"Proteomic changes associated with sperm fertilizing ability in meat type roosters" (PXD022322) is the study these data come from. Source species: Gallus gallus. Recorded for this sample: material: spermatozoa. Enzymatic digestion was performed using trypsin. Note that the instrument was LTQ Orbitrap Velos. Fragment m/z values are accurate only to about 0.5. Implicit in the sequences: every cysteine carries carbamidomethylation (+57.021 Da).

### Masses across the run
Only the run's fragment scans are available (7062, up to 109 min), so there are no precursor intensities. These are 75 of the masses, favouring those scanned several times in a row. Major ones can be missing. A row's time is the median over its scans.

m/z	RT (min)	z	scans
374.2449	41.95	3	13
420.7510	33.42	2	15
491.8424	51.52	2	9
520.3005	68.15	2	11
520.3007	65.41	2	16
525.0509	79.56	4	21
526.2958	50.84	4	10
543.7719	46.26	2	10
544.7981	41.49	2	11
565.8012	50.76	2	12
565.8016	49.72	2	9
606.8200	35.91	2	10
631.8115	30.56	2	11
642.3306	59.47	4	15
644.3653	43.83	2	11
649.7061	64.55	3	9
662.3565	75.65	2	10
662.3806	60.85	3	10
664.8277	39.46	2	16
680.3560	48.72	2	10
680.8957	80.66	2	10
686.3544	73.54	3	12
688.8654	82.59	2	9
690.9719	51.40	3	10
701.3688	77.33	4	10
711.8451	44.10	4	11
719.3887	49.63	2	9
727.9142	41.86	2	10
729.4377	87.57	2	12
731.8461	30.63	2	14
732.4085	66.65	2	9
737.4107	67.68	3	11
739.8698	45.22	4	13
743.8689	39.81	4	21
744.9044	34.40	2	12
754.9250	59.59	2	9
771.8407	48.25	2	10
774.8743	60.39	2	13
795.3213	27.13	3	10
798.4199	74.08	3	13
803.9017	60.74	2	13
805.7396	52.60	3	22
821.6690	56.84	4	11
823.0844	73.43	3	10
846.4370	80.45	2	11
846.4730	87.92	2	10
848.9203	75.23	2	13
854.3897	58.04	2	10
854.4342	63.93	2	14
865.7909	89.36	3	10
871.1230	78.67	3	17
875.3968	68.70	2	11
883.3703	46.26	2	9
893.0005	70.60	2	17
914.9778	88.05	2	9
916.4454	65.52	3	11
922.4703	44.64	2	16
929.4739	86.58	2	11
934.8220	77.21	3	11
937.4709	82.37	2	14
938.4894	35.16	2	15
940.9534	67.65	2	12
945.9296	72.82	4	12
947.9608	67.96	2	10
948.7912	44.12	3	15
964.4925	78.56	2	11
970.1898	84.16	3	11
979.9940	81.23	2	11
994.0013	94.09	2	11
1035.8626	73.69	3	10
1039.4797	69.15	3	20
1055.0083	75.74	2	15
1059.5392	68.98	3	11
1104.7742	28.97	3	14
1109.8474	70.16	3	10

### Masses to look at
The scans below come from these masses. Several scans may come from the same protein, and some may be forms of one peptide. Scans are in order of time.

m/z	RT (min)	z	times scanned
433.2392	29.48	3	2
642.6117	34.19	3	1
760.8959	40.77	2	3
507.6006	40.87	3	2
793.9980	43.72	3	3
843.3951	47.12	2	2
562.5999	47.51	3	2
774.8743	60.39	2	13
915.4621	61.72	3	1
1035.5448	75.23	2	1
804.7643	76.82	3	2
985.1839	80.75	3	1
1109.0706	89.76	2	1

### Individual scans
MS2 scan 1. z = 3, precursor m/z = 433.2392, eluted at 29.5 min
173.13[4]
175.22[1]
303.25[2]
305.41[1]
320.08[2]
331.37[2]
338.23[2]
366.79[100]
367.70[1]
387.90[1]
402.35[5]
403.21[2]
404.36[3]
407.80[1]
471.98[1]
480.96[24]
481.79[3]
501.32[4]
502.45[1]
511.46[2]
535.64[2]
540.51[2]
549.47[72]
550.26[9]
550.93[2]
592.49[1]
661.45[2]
What it could be: {"SIHDALCVVKR": "99%"}
From: T-complex protein 1 subunit alpha (TCP1, Q5ZMG9)
Ions assigned: 402.35 y3; 501.32 y4; 661.45 y5; 331.37 y5^2; 480.96 y8^2; 549.47 y9^2; 366.79 y9^3; 404.36 y10^3; 540.51 y9-H2O^2; 173.13 a2; 502.45 y4 M+1

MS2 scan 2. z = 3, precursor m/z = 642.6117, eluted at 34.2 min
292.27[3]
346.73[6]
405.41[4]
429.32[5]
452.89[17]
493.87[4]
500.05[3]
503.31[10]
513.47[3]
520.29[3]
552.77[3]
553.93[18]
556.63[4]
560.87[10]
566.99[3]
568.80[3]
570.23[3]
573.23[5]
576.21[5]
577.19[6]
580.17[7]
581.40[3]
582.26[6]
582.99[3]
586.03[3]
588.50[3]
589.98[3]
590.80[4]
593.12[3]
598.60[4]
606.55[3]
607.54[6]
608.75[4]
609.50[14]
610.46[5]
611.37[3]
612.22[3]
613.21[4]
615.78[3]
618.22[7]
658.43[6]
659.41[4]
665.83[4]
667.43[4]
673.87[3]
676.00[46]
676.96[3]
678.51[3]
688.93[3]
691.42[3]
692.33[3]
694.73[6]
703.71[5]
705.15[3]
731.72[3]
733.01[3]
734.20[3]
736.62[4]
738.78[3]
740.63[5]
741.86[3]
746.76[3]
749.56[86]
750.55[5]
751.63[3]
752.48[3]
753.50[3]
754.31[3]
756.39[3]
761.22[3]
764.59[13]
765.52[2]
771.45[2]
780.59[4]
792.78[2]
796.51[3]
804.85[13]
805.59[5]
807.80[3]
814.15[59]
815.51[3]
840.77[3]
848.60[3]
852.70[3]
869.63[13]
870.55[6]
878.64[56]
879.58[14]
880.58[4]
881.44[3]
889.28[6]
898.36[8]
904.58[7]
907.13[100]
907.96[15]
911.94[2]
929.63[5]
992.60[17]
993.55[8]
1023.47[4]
What it could be: {"LGEEFDETTPDDRNCK": "99%"}
From: Fatty acid-binding protein, brain (FABP7, Q05423)
Ions assigned: 577.19 y4; 503.31 y8^2; 553.93 y9^2; 676.00 y11^2; 749.56 y12^2; 814.15 y13^2; 878.64 y14^2; 907.13 y15^2; 576.21 b5; 804.85 y13-H2O^2; 869.63 y14-H2O^2; 898.36 y15-NH3^2 or y15-H2O^2

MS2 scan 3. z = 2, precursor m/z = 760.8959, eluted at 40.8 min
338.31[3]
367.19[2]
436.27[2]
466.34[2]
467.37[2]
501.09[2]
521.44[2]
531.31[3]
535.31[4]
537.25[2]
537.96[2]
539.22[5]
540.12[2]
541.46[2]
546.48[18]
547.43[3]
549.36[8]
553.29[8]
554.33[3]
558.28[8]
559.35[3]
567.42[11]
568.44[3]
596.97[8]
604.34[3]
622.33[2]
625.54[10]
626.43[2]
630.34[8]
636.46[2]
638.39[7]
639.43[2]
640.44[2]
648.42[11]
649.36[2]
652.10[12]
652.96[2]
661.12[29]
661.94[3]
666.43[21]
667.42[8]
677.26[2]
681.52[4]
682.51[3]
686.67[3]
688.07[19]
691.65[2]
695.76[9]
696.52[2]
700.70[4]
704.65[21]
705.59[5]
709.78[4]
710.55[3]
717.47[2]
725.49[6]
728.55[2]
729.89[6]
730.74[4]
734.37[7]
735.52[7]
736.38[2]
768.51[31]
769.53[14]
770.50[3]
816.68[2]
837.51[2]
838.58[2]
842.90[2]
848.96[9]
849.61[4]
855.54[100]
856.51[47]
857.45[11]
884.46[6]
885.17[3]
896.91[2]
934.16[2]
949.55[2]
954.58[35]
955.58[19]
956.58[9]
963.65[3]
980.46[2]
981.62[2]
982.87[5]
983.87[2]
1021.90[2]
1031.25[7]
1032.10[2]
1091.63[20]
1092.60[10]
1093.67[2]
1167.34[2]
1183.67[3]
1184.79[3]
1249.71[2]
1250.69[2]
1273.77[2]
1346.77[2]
What it could be: {"ISAGTHVSPLGYYR": "99%"}
From: Radial spoke head component 4A (LOC107049033, A0A8V0YSE6)
Ions assigned: 338.31 y2; 558.28 y4; 768.51 y6; 855.54 y7; 954.58 y8; 1091.63 y9; 546.48 y9^2; 1249.71 y11; 625.54 y11^2; 661.12 y12^2; 704.65 y13^2; 567.42 b6; 666.43 b7; 963.65 b10; 1183.67 b12; 1346.77 b13; 837.51 y7-H2O; 652.10 y12-H2O^2; 549.36 b6-H2O; 648.42 b7-H2O; 735.52 b8-H2O; 638.39 a7; 725.49 a8; 559.35 y4 M+1; 568.44 b6 M+1; 649.36 b7-H2O M+1; 667.42 b7 M+1; 736.38 b8-H2O M+1; 769.53 y6 M+1; 856.51 y7 M+1; 955.58 y8 M+1; 1092.60 y9 M+1

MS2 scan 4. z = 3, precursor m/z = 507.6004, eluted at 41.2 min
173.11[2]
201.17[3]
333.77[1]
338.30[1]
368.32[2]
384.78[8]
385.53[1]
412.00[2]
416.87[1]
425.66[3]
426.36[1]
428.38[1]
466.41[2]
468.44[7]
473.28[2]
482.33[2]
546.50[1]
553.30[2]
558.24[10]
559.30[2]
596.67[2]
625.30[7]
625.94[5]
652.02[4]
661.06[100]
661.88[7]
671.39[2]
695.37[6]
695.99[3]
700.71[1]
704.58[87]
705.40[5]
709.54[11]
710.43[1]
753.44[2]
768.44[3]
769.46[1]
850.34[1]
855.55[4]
Same neutral mass as scan 3, at another charge and at about the same time. Recurring here: scan 3's y4, y6, y7, y11^2, y12^2 and y13^2.
What it could be: {"ISAGTHVSPLGYYR": "99%"}
From: Radial spoke head component 4A (LOC107049033, A0A8V0YSE6)
Ions assigned: 558.24 y4; 671.39 y5; 768.44 y6; 384.78 y6^2; 855.55 y7; 625.30 y11^2; 661.06 y12^2; 704.58 y13^2; 201.17 b2; 753.44 b8; 652.02 y12-H2O^2; 695.37 y13-H2O^2; 368.32 b8-H2O^2; 559.30 y4 M+1; 769.46 y6 M+1

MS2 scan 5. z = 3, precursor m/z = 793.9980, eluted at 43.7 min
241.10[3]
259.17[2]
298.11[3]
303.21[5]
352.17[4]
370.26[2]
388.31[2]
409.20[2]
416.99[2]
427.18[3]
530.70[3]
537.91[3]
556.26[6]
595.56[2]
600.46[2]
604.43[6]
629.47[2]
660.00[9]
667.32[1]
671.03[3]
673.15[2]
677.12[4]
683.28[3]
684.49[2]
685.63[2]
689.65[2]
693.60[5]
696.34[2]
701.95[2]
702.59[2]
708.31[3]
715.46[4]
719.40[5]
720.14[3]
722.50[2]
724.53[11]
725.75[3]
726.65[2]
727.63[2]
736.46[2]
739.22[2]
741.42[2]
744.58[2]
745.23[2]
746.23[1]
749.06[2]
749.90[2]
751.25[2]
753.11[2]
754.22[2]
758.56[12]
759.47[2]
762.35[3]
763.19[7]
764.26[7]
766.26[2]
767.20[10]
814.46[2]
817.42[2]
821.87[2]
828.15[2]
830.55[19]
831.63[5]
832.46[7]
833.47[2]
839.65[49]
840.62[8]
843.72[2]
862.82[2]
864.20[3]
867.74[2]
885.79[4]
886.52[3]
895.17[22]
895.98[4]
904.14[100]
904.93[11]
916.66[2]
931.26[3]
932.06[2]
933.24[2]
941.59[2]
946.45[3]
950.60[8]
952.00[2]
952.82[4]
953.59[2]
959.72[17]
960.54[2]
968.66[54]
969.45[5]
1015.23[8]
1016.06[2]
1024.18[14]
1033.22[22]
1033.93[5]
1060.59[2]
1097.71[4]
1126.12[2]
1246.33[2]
What it could be: {"EGEEEEETEEEEVIDEGDKR": "99%"}
From: Radial spoke head component 4A (LOC107049033, A0A8V0YSE6)
Ions assigned: 303.21 y2; 604.43 y5; 719.40 y6; 595.56 y10^2; 660.00 y11^2; 724.53 y12^2; 839.65 y14^2; 904.14 y15^2; 968.66 y16^2; 1033.22 y17^2; 1097.71 y18^2; 830.55 y14-H2O^2; 895.17 y15-H2O^2; 959.72 y16-H2O^2; 1024.18 y17-H2O^2; 427.18 b4-H2O; 556.26 b5-H2O

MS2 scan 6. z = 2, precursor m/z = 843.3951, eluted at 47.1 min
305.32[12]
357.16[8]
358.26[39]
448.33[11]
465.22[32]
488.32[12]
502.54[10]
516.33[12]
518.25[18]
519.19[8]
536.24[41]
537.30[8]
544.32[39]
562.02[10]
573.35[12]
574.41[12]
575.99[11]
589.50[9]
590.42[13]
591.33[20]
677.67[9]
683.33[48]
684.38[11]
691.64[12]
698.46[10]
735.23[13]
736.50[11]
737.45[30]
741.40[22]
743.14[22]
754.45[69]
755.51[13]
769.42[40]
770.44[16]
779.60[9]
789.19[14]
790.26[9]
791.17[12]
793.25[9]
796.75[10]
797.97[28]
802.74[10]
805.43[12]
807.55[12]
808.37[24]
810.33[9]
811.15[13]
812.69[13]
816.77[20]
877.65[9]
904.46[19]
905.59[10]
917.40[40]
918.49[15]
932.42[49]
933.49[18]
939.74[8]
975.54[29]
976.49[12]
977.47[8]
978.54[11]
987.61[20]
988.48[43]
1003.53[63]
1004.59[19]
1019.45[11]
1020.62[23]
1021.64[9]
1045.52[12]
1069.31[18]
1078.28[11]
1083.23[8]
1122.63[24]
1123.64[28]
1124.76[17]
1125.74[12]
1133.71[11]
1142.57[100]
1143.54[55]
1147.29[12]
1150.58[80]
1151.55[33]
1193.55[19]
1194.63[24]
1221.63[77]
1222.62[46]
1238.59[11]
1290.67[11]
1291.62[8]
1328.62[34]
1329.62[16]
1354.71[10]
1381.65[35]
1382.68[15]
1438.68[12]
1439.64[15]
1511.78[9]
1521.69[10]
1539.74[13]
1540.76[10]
What it could be: {"SNRWPGAYAFACGTK": "99%"}
From: Radial spoke head component 4A (LOC107049033, A0A8V0YSE6)
Ions assigned: 305.32 y3; 465.22 y4; 536.24 y5; 683.33 y6; 754.45 y7; 917.40 y8; 988.48 y9; 1045.52 y10; 1142.57 y11; 1328.62 y12; 743.14 y13^2; 358.26 b3; 544.32 b4; 698.46 b6; 769.42 b7; 932.42 b8; 1003.53 b9; 1150.58 b10; 1221.63 b11; 1381.65 b12; 1438.68 b13; 1539.74 b14; 518.25 y5-H2O; 1521.69 b14-H2O; 516.33 a4; 975.54 a9; 519.19 y5-H2O M+1; 537.30 y5 M+1; 684.38 y6 M+1; 755.51 y7 M+1; 770.44 b7 M+1; 918.49 y8 M+1; 933.49 b8 M+1; 1004.59 b9 M+1; 1143.54 y11 M+1; 1151.55 b10 M+1; 1222.62 b11 M+1; 1329.62 y12 M+1; 1382.68 b12 M+1; 1540.76 b14 M+1

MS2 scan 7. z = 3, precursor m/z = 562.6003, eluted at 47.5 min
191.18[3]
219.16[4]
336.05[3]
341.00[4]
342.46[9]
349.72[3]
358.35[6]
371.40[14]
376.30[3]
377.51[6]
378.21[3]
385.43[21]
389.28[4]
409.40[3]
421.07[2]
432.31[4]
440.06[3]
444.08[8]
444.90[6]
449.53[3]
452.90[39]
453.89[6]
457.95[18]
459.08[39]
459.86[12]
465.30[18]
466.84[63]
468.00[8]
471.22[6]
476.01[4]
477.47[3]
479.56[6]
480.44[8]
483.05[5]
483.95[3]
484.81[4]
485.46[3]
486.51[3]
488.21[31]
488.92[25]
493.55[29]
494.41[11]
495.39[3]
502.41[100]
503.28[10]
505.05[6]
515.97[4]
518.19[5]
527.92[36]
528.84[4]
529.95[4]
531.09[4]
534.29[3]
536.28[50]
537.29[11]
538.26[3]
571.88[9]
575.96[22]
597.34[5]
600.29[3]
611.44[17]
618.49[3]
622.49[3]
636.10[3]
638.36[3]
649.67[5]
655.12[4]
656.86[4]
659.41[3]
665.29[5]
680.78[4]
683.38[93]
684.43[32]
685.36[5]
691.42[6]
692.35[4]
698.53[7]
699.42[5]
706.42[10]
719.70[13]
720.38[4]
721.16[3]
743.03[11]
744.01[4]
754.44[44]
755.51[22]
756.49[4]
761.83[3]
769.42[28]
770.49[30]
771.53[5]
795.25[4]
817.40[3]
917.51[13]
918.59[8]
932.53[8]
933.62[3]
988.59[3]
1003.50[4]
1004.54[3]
Same neutral mass as scan 6, at another charge and at about the same time. Shared peaks include scan 6's b9, y4, y5, y6, y7, y8, y9 and y13^2.
What it could be: {"SNRWPGAYAFACGTK": "99%"}
From: Radial spoke head component 4A (LOC107049033, A0A8V0YSE6)
Ions assigned: 465.30 y4; 536.28 y5; 683.38 y6; 342.46 y6^2; 754.44 y7; 917.51 y8; 459.08 y8^2; 988.59 y9; 571.88 y11^2; 743.03 y13^2; 769.42 b7; 385.43 b7^2; 932.53 b8; 466.84 b8^2; 1003.50 b9; 502.41 b9^2; 575.96 b10^2; 611.44 b11^2; 719.70 b13^2; 770.49 b14^2; 457.95 b8-H2O^2; 537.29 y5 M+1; 684.43 y6 M+1; 755.51 y7 M+1; 918.59 y8 M+1; 933.62 b8 M+1; 1004.54 b9 M+1

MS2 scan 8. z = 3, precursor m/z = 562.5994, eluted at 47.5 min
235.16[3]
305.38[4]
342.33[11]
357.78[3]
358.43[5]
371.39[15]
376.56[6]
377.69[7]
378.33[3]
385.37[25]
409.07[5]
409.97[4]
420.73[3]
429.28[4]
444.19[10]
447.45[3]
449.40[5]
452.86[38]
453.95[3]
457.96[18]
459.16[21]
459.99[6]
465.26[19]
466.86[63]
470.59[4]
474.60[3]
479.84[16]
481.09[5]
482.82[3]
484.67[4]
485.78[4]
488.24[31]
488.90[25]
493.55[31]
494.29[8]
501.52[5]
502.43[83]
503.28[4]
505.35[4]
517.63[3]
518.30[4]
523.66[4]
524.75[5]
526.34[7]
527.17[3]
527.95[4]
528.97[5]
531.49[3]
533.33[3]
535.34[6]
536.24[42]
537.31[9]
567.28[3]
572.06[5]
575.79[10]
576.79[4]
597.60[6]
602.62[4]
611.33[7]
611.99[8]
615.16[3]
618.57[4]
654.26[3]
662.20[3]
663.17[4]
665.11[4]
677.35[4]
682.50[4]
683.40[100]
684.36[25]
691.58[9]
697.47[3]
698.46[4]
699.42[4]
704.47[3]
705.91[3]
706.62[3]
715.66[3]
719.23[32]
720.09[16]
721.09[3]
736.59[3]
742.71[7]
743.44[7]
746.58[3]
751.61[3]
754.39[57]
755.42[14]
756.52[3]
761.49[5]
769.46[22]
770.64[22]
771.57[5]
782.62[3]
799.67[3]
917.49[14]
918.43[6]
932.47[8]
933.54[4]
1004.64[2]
The same neutral mass as scan 6, in a different charge state and at about the same time. Shared peaks include scan 6's b6, b7, b8, y4, y5, y6, y7 and y8.
What it could be: {"SNRWPGAYAFACGTK": "99%"}
From: Radial spoke head component 4A (LOC107049033, A0A8V0YSE6)
Ions assigned: 465.26 y4; 536.24 y5; 683.40 y6; 342.33 y6^2; 754.39 y7; 917.49 y8; 459.16 y8^2; 698.46 b6; 769.46 b7; 385.37 b7^2; 932.47 b8; 466.86 b8^2; 502.43 b9^2; 575.79 b10^2; 691.58 b12^2; 770.64 b14^2; 518.30 y5-H2O; 526.34 b4-H2O; 457.96 b8-H2O^2; 493.55 b9-H2O^2; 537.31 y5 M+1; 684.36 y6 M+1; 755.42 y7 M+1; 918.43 y8 M+1; 933.54 b8 M+1

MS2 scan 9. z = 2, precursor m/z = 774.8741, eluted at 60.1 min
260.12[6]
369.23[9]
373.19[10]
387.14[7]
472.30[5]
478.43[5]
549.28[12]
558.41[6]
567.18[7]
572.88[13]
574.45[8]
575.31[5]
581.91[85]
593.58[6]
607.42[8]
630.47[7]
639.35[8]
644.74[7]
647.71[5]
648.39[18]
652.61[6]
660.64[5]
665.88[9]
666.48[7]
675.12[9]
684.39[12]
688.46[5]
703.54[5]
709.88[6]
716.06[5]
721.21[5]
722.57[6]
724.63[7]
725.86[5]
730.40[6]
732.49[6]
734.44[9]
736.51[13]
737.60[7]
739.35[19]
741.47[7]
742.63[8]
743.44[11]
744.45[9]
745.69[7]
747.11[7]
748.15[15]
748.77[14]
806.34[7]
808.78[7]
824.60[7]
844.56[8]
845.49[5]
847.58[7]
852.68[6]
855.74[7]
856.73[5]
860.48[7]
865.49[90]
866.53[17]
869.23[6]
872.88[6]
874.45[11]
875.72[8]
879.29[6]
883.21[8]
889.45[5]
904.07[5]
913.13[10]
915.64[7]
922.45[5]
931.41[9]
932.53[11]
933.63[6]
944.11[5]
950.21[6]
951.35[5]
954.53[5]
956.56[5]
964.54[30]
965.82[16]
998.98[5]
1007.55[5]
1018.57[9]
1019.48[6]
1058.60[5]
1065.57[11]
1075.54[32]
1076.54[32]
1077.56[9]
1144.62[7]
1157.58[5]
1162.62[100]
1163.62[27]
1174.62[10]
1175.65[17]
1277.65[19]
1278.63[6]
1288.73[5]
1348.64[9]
What it could be: {"EAADPTVEEELAFK": "99%"}
From: Radial spoke head component 4A (LOC107049033, A0A8V0YSE6)
Ions assigned: 478.43 y4; 607.42 y5; 736.51 y6; 865.49 y7; 964.54 y8; 1065.57 y9; 1162.62 y10; 581.91 y10^2; 1277.65 y11; 639.35 y11^2; 1348.64 y12; 675.12 y12^2; 387.14 b4; 684.39 b7; 1144.62 y10-H2O; 572.88 y10-H2O^2; 665.88 y12-H2O^2; 369.23 b4-H2O; 737.60 y6 M+1; 866.53 y7 M+1; 1163.62 y10 M+1; 1278.63 y11 M+1

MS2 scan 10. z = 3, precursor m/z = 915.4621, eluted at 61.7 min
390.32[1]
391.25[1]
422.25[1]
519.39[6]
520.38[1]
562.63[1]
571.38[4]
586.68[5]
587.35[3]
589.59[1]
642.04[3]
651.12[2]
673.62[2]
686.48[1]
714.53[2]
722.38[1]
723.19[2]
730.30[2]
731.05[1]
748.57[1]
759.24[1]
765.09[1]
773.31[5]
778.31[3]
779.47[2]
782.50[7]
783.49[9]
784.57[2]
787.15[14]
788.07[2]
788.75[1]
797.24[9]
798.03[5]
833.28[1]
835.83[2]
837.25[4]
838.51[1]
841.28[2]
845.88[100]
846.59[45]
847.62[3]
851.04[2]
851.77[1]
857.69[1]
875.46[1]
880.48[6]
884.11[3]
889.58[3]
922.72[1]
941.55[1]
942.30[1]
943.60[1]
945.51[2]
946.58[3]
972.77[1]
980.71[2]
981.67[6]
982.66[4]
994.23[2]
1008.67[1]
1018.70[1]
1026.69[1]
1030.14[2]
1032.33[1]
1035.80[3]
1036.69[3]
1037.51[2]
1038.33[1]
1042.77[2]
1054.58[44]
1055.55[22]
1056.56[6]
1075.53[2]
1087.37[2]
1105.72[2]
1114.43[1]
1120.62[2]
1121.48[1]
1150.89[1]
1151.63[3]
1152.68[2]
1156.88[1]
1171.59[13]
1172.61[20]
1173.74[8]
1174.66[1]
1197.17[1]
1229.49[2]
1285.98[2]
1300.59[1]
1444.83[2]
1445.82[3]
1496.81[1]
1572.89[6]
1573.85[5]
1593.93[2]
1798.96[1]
What it could be: {"YSLGNHTPALPPPVQPEYPN[+0.9840]GPEIR": "98%"}
From: Radial spoke head component 4A (LOC107049033, A0A8V0YSE6)
Ions assigned: 571.38 y5; 783.49 y7; 946.58 y8; 1172.61 y10; 1496.81 y13; 797.24 y14^2; 845.88 y15^2; 773.31 b7; 1054.58 b10; 1151.63 b11; 1444.83 b14; 1572.89 b15; 787.15 b15^2; 1798.96 b17; 981.67 b18^2; 1030.14 b19^2; 784.57 y7 M+1; 1055.55 b10 M+1; 1152.68 b11 M+1; 1173.74 y10 M+1; 1573.85 b15 M+1

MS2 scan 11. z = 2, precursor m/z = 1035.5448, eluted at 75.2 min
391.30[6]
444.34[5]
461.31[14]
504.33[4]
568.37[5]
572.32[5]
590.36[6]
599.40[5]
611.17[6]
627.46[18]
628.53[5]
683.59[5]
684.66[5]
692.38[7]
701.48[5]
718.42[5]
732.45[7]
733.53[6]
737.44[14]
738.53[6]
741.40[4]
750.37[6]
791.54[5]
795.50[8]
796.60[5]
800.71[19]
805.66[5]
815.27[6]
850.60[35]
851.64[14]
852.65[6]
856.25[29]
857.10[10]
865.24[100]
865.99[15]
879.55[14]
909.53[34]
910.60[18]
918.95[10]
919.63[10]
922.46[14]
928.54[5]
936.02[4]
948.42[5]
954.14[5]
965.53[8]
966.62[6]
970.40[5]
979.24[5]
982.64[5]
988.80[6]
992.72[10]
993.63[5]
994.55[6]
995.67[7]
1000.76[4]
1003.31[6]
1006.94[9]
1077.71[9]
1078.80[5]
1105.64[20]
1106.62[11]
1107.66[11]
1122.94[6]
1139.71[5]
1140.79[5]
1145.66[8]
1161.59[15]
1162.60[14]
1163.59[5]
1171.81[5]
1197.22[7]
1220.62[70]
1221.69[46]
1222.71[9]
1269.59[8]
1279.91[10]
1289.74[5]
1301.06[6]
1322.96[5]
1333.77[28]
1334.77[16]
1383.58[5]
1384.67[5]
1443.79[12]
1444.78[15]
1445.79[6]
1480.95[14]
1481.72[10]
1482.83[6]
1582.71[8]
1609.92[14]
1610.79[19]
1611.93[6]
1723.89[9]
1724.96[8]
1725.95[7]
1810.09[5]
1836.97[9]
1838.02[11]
What it could be: {"ILDERPANPVDIFENISK": "99%"}
From: Radial spoke head component 4A (LOC107049033, A0A8V0YSE6)
Ions assigned: 461.31 y4; 590.36 y5; 737.44 y6; 850.60 y7; 965.53 y8; 1161.59 y10; 1443.79 y13; 800.71 y14^2; 865.24 y15^2; 922.46 y16^2; 979.24 y17^2; 627.46 b5; 795.50 b7; 909.53 b8; 1105.64 b10; 1220.62 b11; 1333.77 b12; 1480.95 b13; 1609.92 b14; 1723.89 b15; 1836.97 b16; 444.34 y4-NH3; 948.42 y8-NH3; 599.40 a5; 628.53 b5 M+1; 738.53 y6 M+1; 796.60 b7 M+1; 851.64 y7 M+1; 910.60 b8 M+1; 966.62 y8 M+1; 1106.62 b10 M+1; 1221.69 b11 M+1; 1334.77 b12 M+1; 1724.96 b15 M+1; 1838.02 b16 M+1

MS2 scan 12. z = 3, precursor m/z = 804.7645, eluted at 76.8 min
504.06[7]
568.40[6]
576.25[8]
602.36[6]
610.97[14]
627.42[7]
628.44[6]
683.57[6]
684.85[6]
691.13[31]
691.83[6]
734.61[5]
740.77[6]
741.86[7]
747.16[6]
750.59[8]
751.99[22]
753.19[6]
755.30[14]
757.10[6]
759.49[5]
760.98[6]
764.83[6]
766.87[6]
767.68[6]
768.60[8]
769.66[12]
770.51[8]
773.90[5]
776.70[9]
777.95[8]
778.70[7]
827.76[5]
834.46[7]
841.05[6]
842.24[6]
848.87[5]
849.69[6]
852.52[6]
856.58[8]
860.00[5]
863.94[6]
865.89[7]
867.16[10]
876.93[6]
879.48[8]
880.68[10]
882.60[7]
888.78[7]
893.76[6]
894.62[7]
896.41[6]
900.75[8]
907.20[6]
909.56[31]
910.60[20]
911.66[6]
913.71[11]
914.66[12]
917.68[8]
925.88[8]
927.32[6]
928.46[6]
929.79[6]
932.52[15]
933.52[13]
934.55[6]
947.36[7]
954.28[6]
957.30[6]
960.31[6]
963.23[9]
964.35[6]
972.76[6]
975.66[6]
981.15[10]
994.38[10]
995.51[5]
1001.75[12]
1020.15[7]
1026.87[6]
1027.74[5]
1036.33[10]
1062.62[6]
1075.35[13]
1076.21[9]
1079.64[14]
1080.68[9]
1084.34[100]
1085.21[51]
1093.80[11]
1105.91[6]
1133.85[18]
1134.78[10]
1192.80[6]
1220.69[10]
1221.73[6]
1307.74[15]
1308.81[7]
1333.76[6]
Against scan 11, the neutral mass is about 342.20 Da heavier. Shared peaks include that scan's b5, b8, b11 and b12. Shifted by that mass, divided by the ion's charge: that scan's y5 to 932.52 (y8 here), y6 to 1079.64 (y9 here), y7 to 1192.80 (y10 here), y8 to 1307.74 (y11 here), y15^2 to 1036.33 (y18^2 here).
What it could be: {"ILDERPANPVDIFENISKDVK": "99%"}
From: Radial spoke head component 4A (LOC107049033, A0A8V0YSE6)
Ions assigned: 932.52 y8; 1079.64 y9; 1192.80 y10; 1307.74 y11; 1036.33 y18^2; 691.13 y18^3; 1093.80 y19^2; 627.42 b5; 909.56 b8; 1220.69 b11; 610.97 b11^2; 1333.76 b12; 1084.34 b19^2; 1133.85 b20^2; 1062.62 y9-NH3; 910.60 b8 M+1; 1080.68 y9 M+1; 1221.73 b11 M+1; 1308.81 y11 M+1

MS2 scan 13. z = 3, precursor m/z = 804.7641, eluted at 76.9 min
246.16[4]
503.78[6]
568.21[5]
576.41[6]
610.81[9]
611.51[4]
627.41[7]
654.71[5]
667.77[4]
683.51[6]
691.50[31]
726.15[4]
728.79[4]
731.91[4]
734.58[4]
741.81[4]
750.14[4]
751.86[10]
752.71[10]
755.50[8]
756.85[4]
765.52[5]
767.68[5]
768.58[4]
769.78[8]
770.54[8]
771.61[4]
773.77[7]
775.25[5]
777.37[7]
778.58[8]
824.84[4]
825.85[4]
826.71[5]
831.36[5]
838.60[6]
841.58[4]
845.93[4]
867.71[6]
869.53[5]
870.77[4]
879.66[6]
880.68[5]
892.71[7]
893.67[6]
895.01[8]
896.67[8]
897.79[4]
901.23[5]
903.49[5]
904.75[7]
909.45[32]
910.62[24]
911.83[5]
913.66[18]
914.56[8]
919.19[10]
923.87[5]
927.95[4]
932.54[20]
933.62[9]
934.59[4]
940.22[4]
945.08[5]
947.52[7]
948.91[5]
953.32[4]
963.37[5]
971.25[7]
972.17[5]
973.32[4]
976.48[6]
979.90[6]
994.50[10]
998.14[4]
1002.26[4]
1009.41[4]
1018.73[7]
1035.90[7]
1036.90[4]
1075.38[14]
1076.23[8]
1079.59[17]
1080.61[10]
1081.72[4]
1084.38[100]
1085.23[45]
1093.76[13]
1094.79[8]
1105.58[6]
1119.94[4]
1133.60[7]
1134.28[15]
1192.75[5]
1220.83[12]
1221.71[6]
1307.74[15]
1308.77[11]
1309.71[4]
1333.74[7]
The same precursor as scan 12 and at about the same time. The peaks in common include scan 12's b19^2, b20^2, y8, y9, y10, y11, y18^3 and y19^2.
What it could be: {"ILDERPANPVDIFENISKDVK": "99%"}
From: Radial spoke head component 4A (LOC107049033, A0A8V0YSE6)
Ions assigned: 246.16 y2; 576.41 y5; 932.54 y8; 1079.59 y9; 1192.75 y10; 1307.74 y11; 752.71 y13^2; 691.50 y18^3; 1093.76 y19^2; 627.41 b5; 909.45 b8; 1105.58 b10; 610.81 b11^2; 1333.74 b12; 919.19 b16^2; 1084.38 b19^2; 1133.60 b20^2; 910.62 b8 M+1; 933.62 y8 M+1; 1080.61 y9 M+1; 1308.77 y11 M+1

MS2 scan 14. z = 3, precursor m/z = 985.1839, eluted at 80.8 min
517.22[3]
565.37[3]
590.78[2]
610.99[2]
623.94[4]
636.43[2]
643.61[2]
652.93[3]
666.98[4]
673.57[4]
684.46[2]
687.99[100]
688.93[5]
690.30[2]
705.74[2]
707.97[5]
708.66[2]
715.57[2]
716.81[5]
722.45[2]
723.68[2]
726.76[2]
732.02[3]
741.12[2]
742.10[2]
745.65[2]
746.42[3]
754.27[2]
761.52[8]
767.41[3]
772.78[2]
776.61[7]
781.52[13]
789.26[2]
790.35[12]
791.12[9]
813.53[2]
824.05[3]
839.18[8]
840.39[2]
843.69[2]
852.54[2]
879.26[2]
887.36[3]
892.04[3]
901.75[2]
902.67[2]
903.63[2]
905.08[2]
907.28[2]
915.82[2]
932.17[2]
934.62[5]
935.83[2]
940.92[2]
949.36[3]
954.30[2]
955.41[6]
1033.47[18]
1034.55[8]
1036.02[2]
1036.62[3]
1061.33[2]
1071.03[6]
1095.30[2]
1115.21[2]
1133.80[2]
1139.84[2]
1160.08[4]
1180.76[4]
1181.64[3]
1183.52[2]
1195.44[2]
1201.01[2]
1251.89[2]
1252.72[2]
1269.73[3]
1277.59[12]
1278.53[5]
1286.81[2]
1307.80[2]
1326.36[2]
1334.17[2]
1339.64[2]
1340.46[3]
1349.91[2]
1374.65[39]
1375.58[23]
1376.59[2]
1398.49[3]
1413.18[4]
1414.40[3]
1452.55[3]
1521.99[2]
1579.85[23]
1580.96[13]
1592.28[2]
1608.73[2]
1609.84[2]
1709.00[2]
What it could be: {"KFFTGRLDAPIVSFPPFPGNEANYLR": "99%"}
From: Radial spoke head component 4A (LOC107049033, A0A8V0YSE6)
Ions assigned: 565.37 y4; 1033.47 y9; 517.22 y9^2; 1277.59 y11; 1374.65 y12; 687.99 y12^2; 761.52 y13^2; 1608.73 y14; 1339.64 y24^2; 1413.18 y25^2; 1036.62 b9; 623.94 b11^2; 716.81 b13^2; 1579.85 b14; 790.35 b14^2; 839.18 b15^2; 781.52 b14-H2O^2; 1034.55 y9 M+1; 1278.53 y11 M+1; 1375.58 y12 M+1; 1580.96 b14 M+1; 1609.84 y14 M+1

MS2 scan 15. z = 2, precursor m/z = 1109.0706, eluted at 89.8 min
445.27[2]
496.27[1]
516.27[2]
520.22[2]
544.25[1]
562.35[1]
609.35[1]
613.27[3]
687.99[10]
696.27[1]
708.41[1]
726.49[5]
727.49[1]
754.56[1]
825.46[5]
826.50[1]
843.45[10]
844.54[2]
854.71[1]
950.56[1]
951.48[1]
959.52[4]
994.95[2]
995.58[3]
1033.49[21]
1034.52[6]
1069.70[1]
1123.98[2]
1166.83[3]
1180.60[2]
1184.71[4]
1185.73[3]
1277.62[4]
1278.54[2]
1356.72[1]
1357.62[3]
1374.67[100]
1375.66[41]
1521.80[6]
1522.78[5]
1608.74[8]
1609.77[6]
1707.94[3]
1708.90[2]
Against scan 14, this peptide measures about 736.40 Da lighter. The peaks in common include scan 14's y9, y11, y12, y12^2 and y14. Shifted by that mass: scan 14's b14 to 843.45 (b8 here).
What it could be: {"LDAPIVSFPPFPGNEANYLR": "90%"}
From: Radial spoke head component 4A (LOC107049033, A0A8V0YSE6)
Ions assigned: 1033.49 y9; 1277.62 y11; 1374.67 y12; 687.99 y12^2; 1521.80 y13; 1608.74 y14; 1707.94 y15; 959.52 y17^2; 609.35 b6; 843.45 b8; 1184.71 b11; 1357.62 y12-NH3; 825.46 b8-H2O; 826.50 b8-H2O M+1; 844.54 b8 M+1; 1034.52 y9 M+1; 1185.73 b11 M+1; 1278.54 y11 M+1; 1375.66 y12 M+1; 1522.78 y13 M+1; 1609.77 y14 M+1; 1708.90 y15 M+1

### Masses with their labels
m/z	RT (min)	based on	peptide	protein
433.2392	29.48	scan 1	SIHDALCVVKR	TCP1
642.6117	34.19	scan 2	LGEEFDETTPDDRNCK	FABP7
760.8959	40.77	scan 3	ISAGTHVSPLGYYR	Radial spoke head component 4A (A0A8V0YSE6)
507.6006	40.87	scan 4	ISAGTHVSPLGYYR	Radial spoke head component 4A (A0A8V0YSE6)
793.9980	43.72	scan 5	EGEEEEETEEEEVIDEGDKR	Radial spoke head component 4A (A0A8V0YSE6)
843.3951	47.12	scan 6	SNRWPGAYAFACGTK	Radial spoke head component 4A (A0A8V0YSE6)
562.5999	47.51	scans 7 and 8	SNRWPGAYAFACGTK	Radial spoke head component 4A (A0A8V0YSE6)
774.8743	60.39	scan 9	EAADPTVEEELAFK	Radial spoke head component 4A (A0A8V0YSE6)
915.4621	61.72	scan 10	YSLGNHTPALPPPVQPEYPN[+0.9840]GPEIR	Radial spoke head component 4A (A0A8V0YSE6)
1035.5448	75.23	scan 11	ILDERPANPVDIFENISK	Radial spoke head component 4A (A0A8V0YSE6)
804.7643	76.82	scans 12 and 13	ILDERPANPVDIFENISKDVK	Radial spoke head component 4A (A0A8V0YSE6)
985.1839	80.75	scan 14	KFFTGRLDAPIVSFPPFPGNEANYLR	Radial spoke head component 4A (A0A8V0YSE6)
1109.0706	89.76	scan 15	LDAPIVSFPPFPGNEANYLR	Radial spoke head component 4A (A0A8V0YSE6)

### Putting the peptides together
- Scans 3, 4, 5, 6, 7, 8, 9, 10, 11, 12, 13, 14 and 15: 9 peptides of Radial spoke head component 4A (LOC107049033, A0A8V0YSE6). These scans cover residues 173-193, 306-325, 395-420, 426-439, 563-577 and 589-627 of its 660 residues.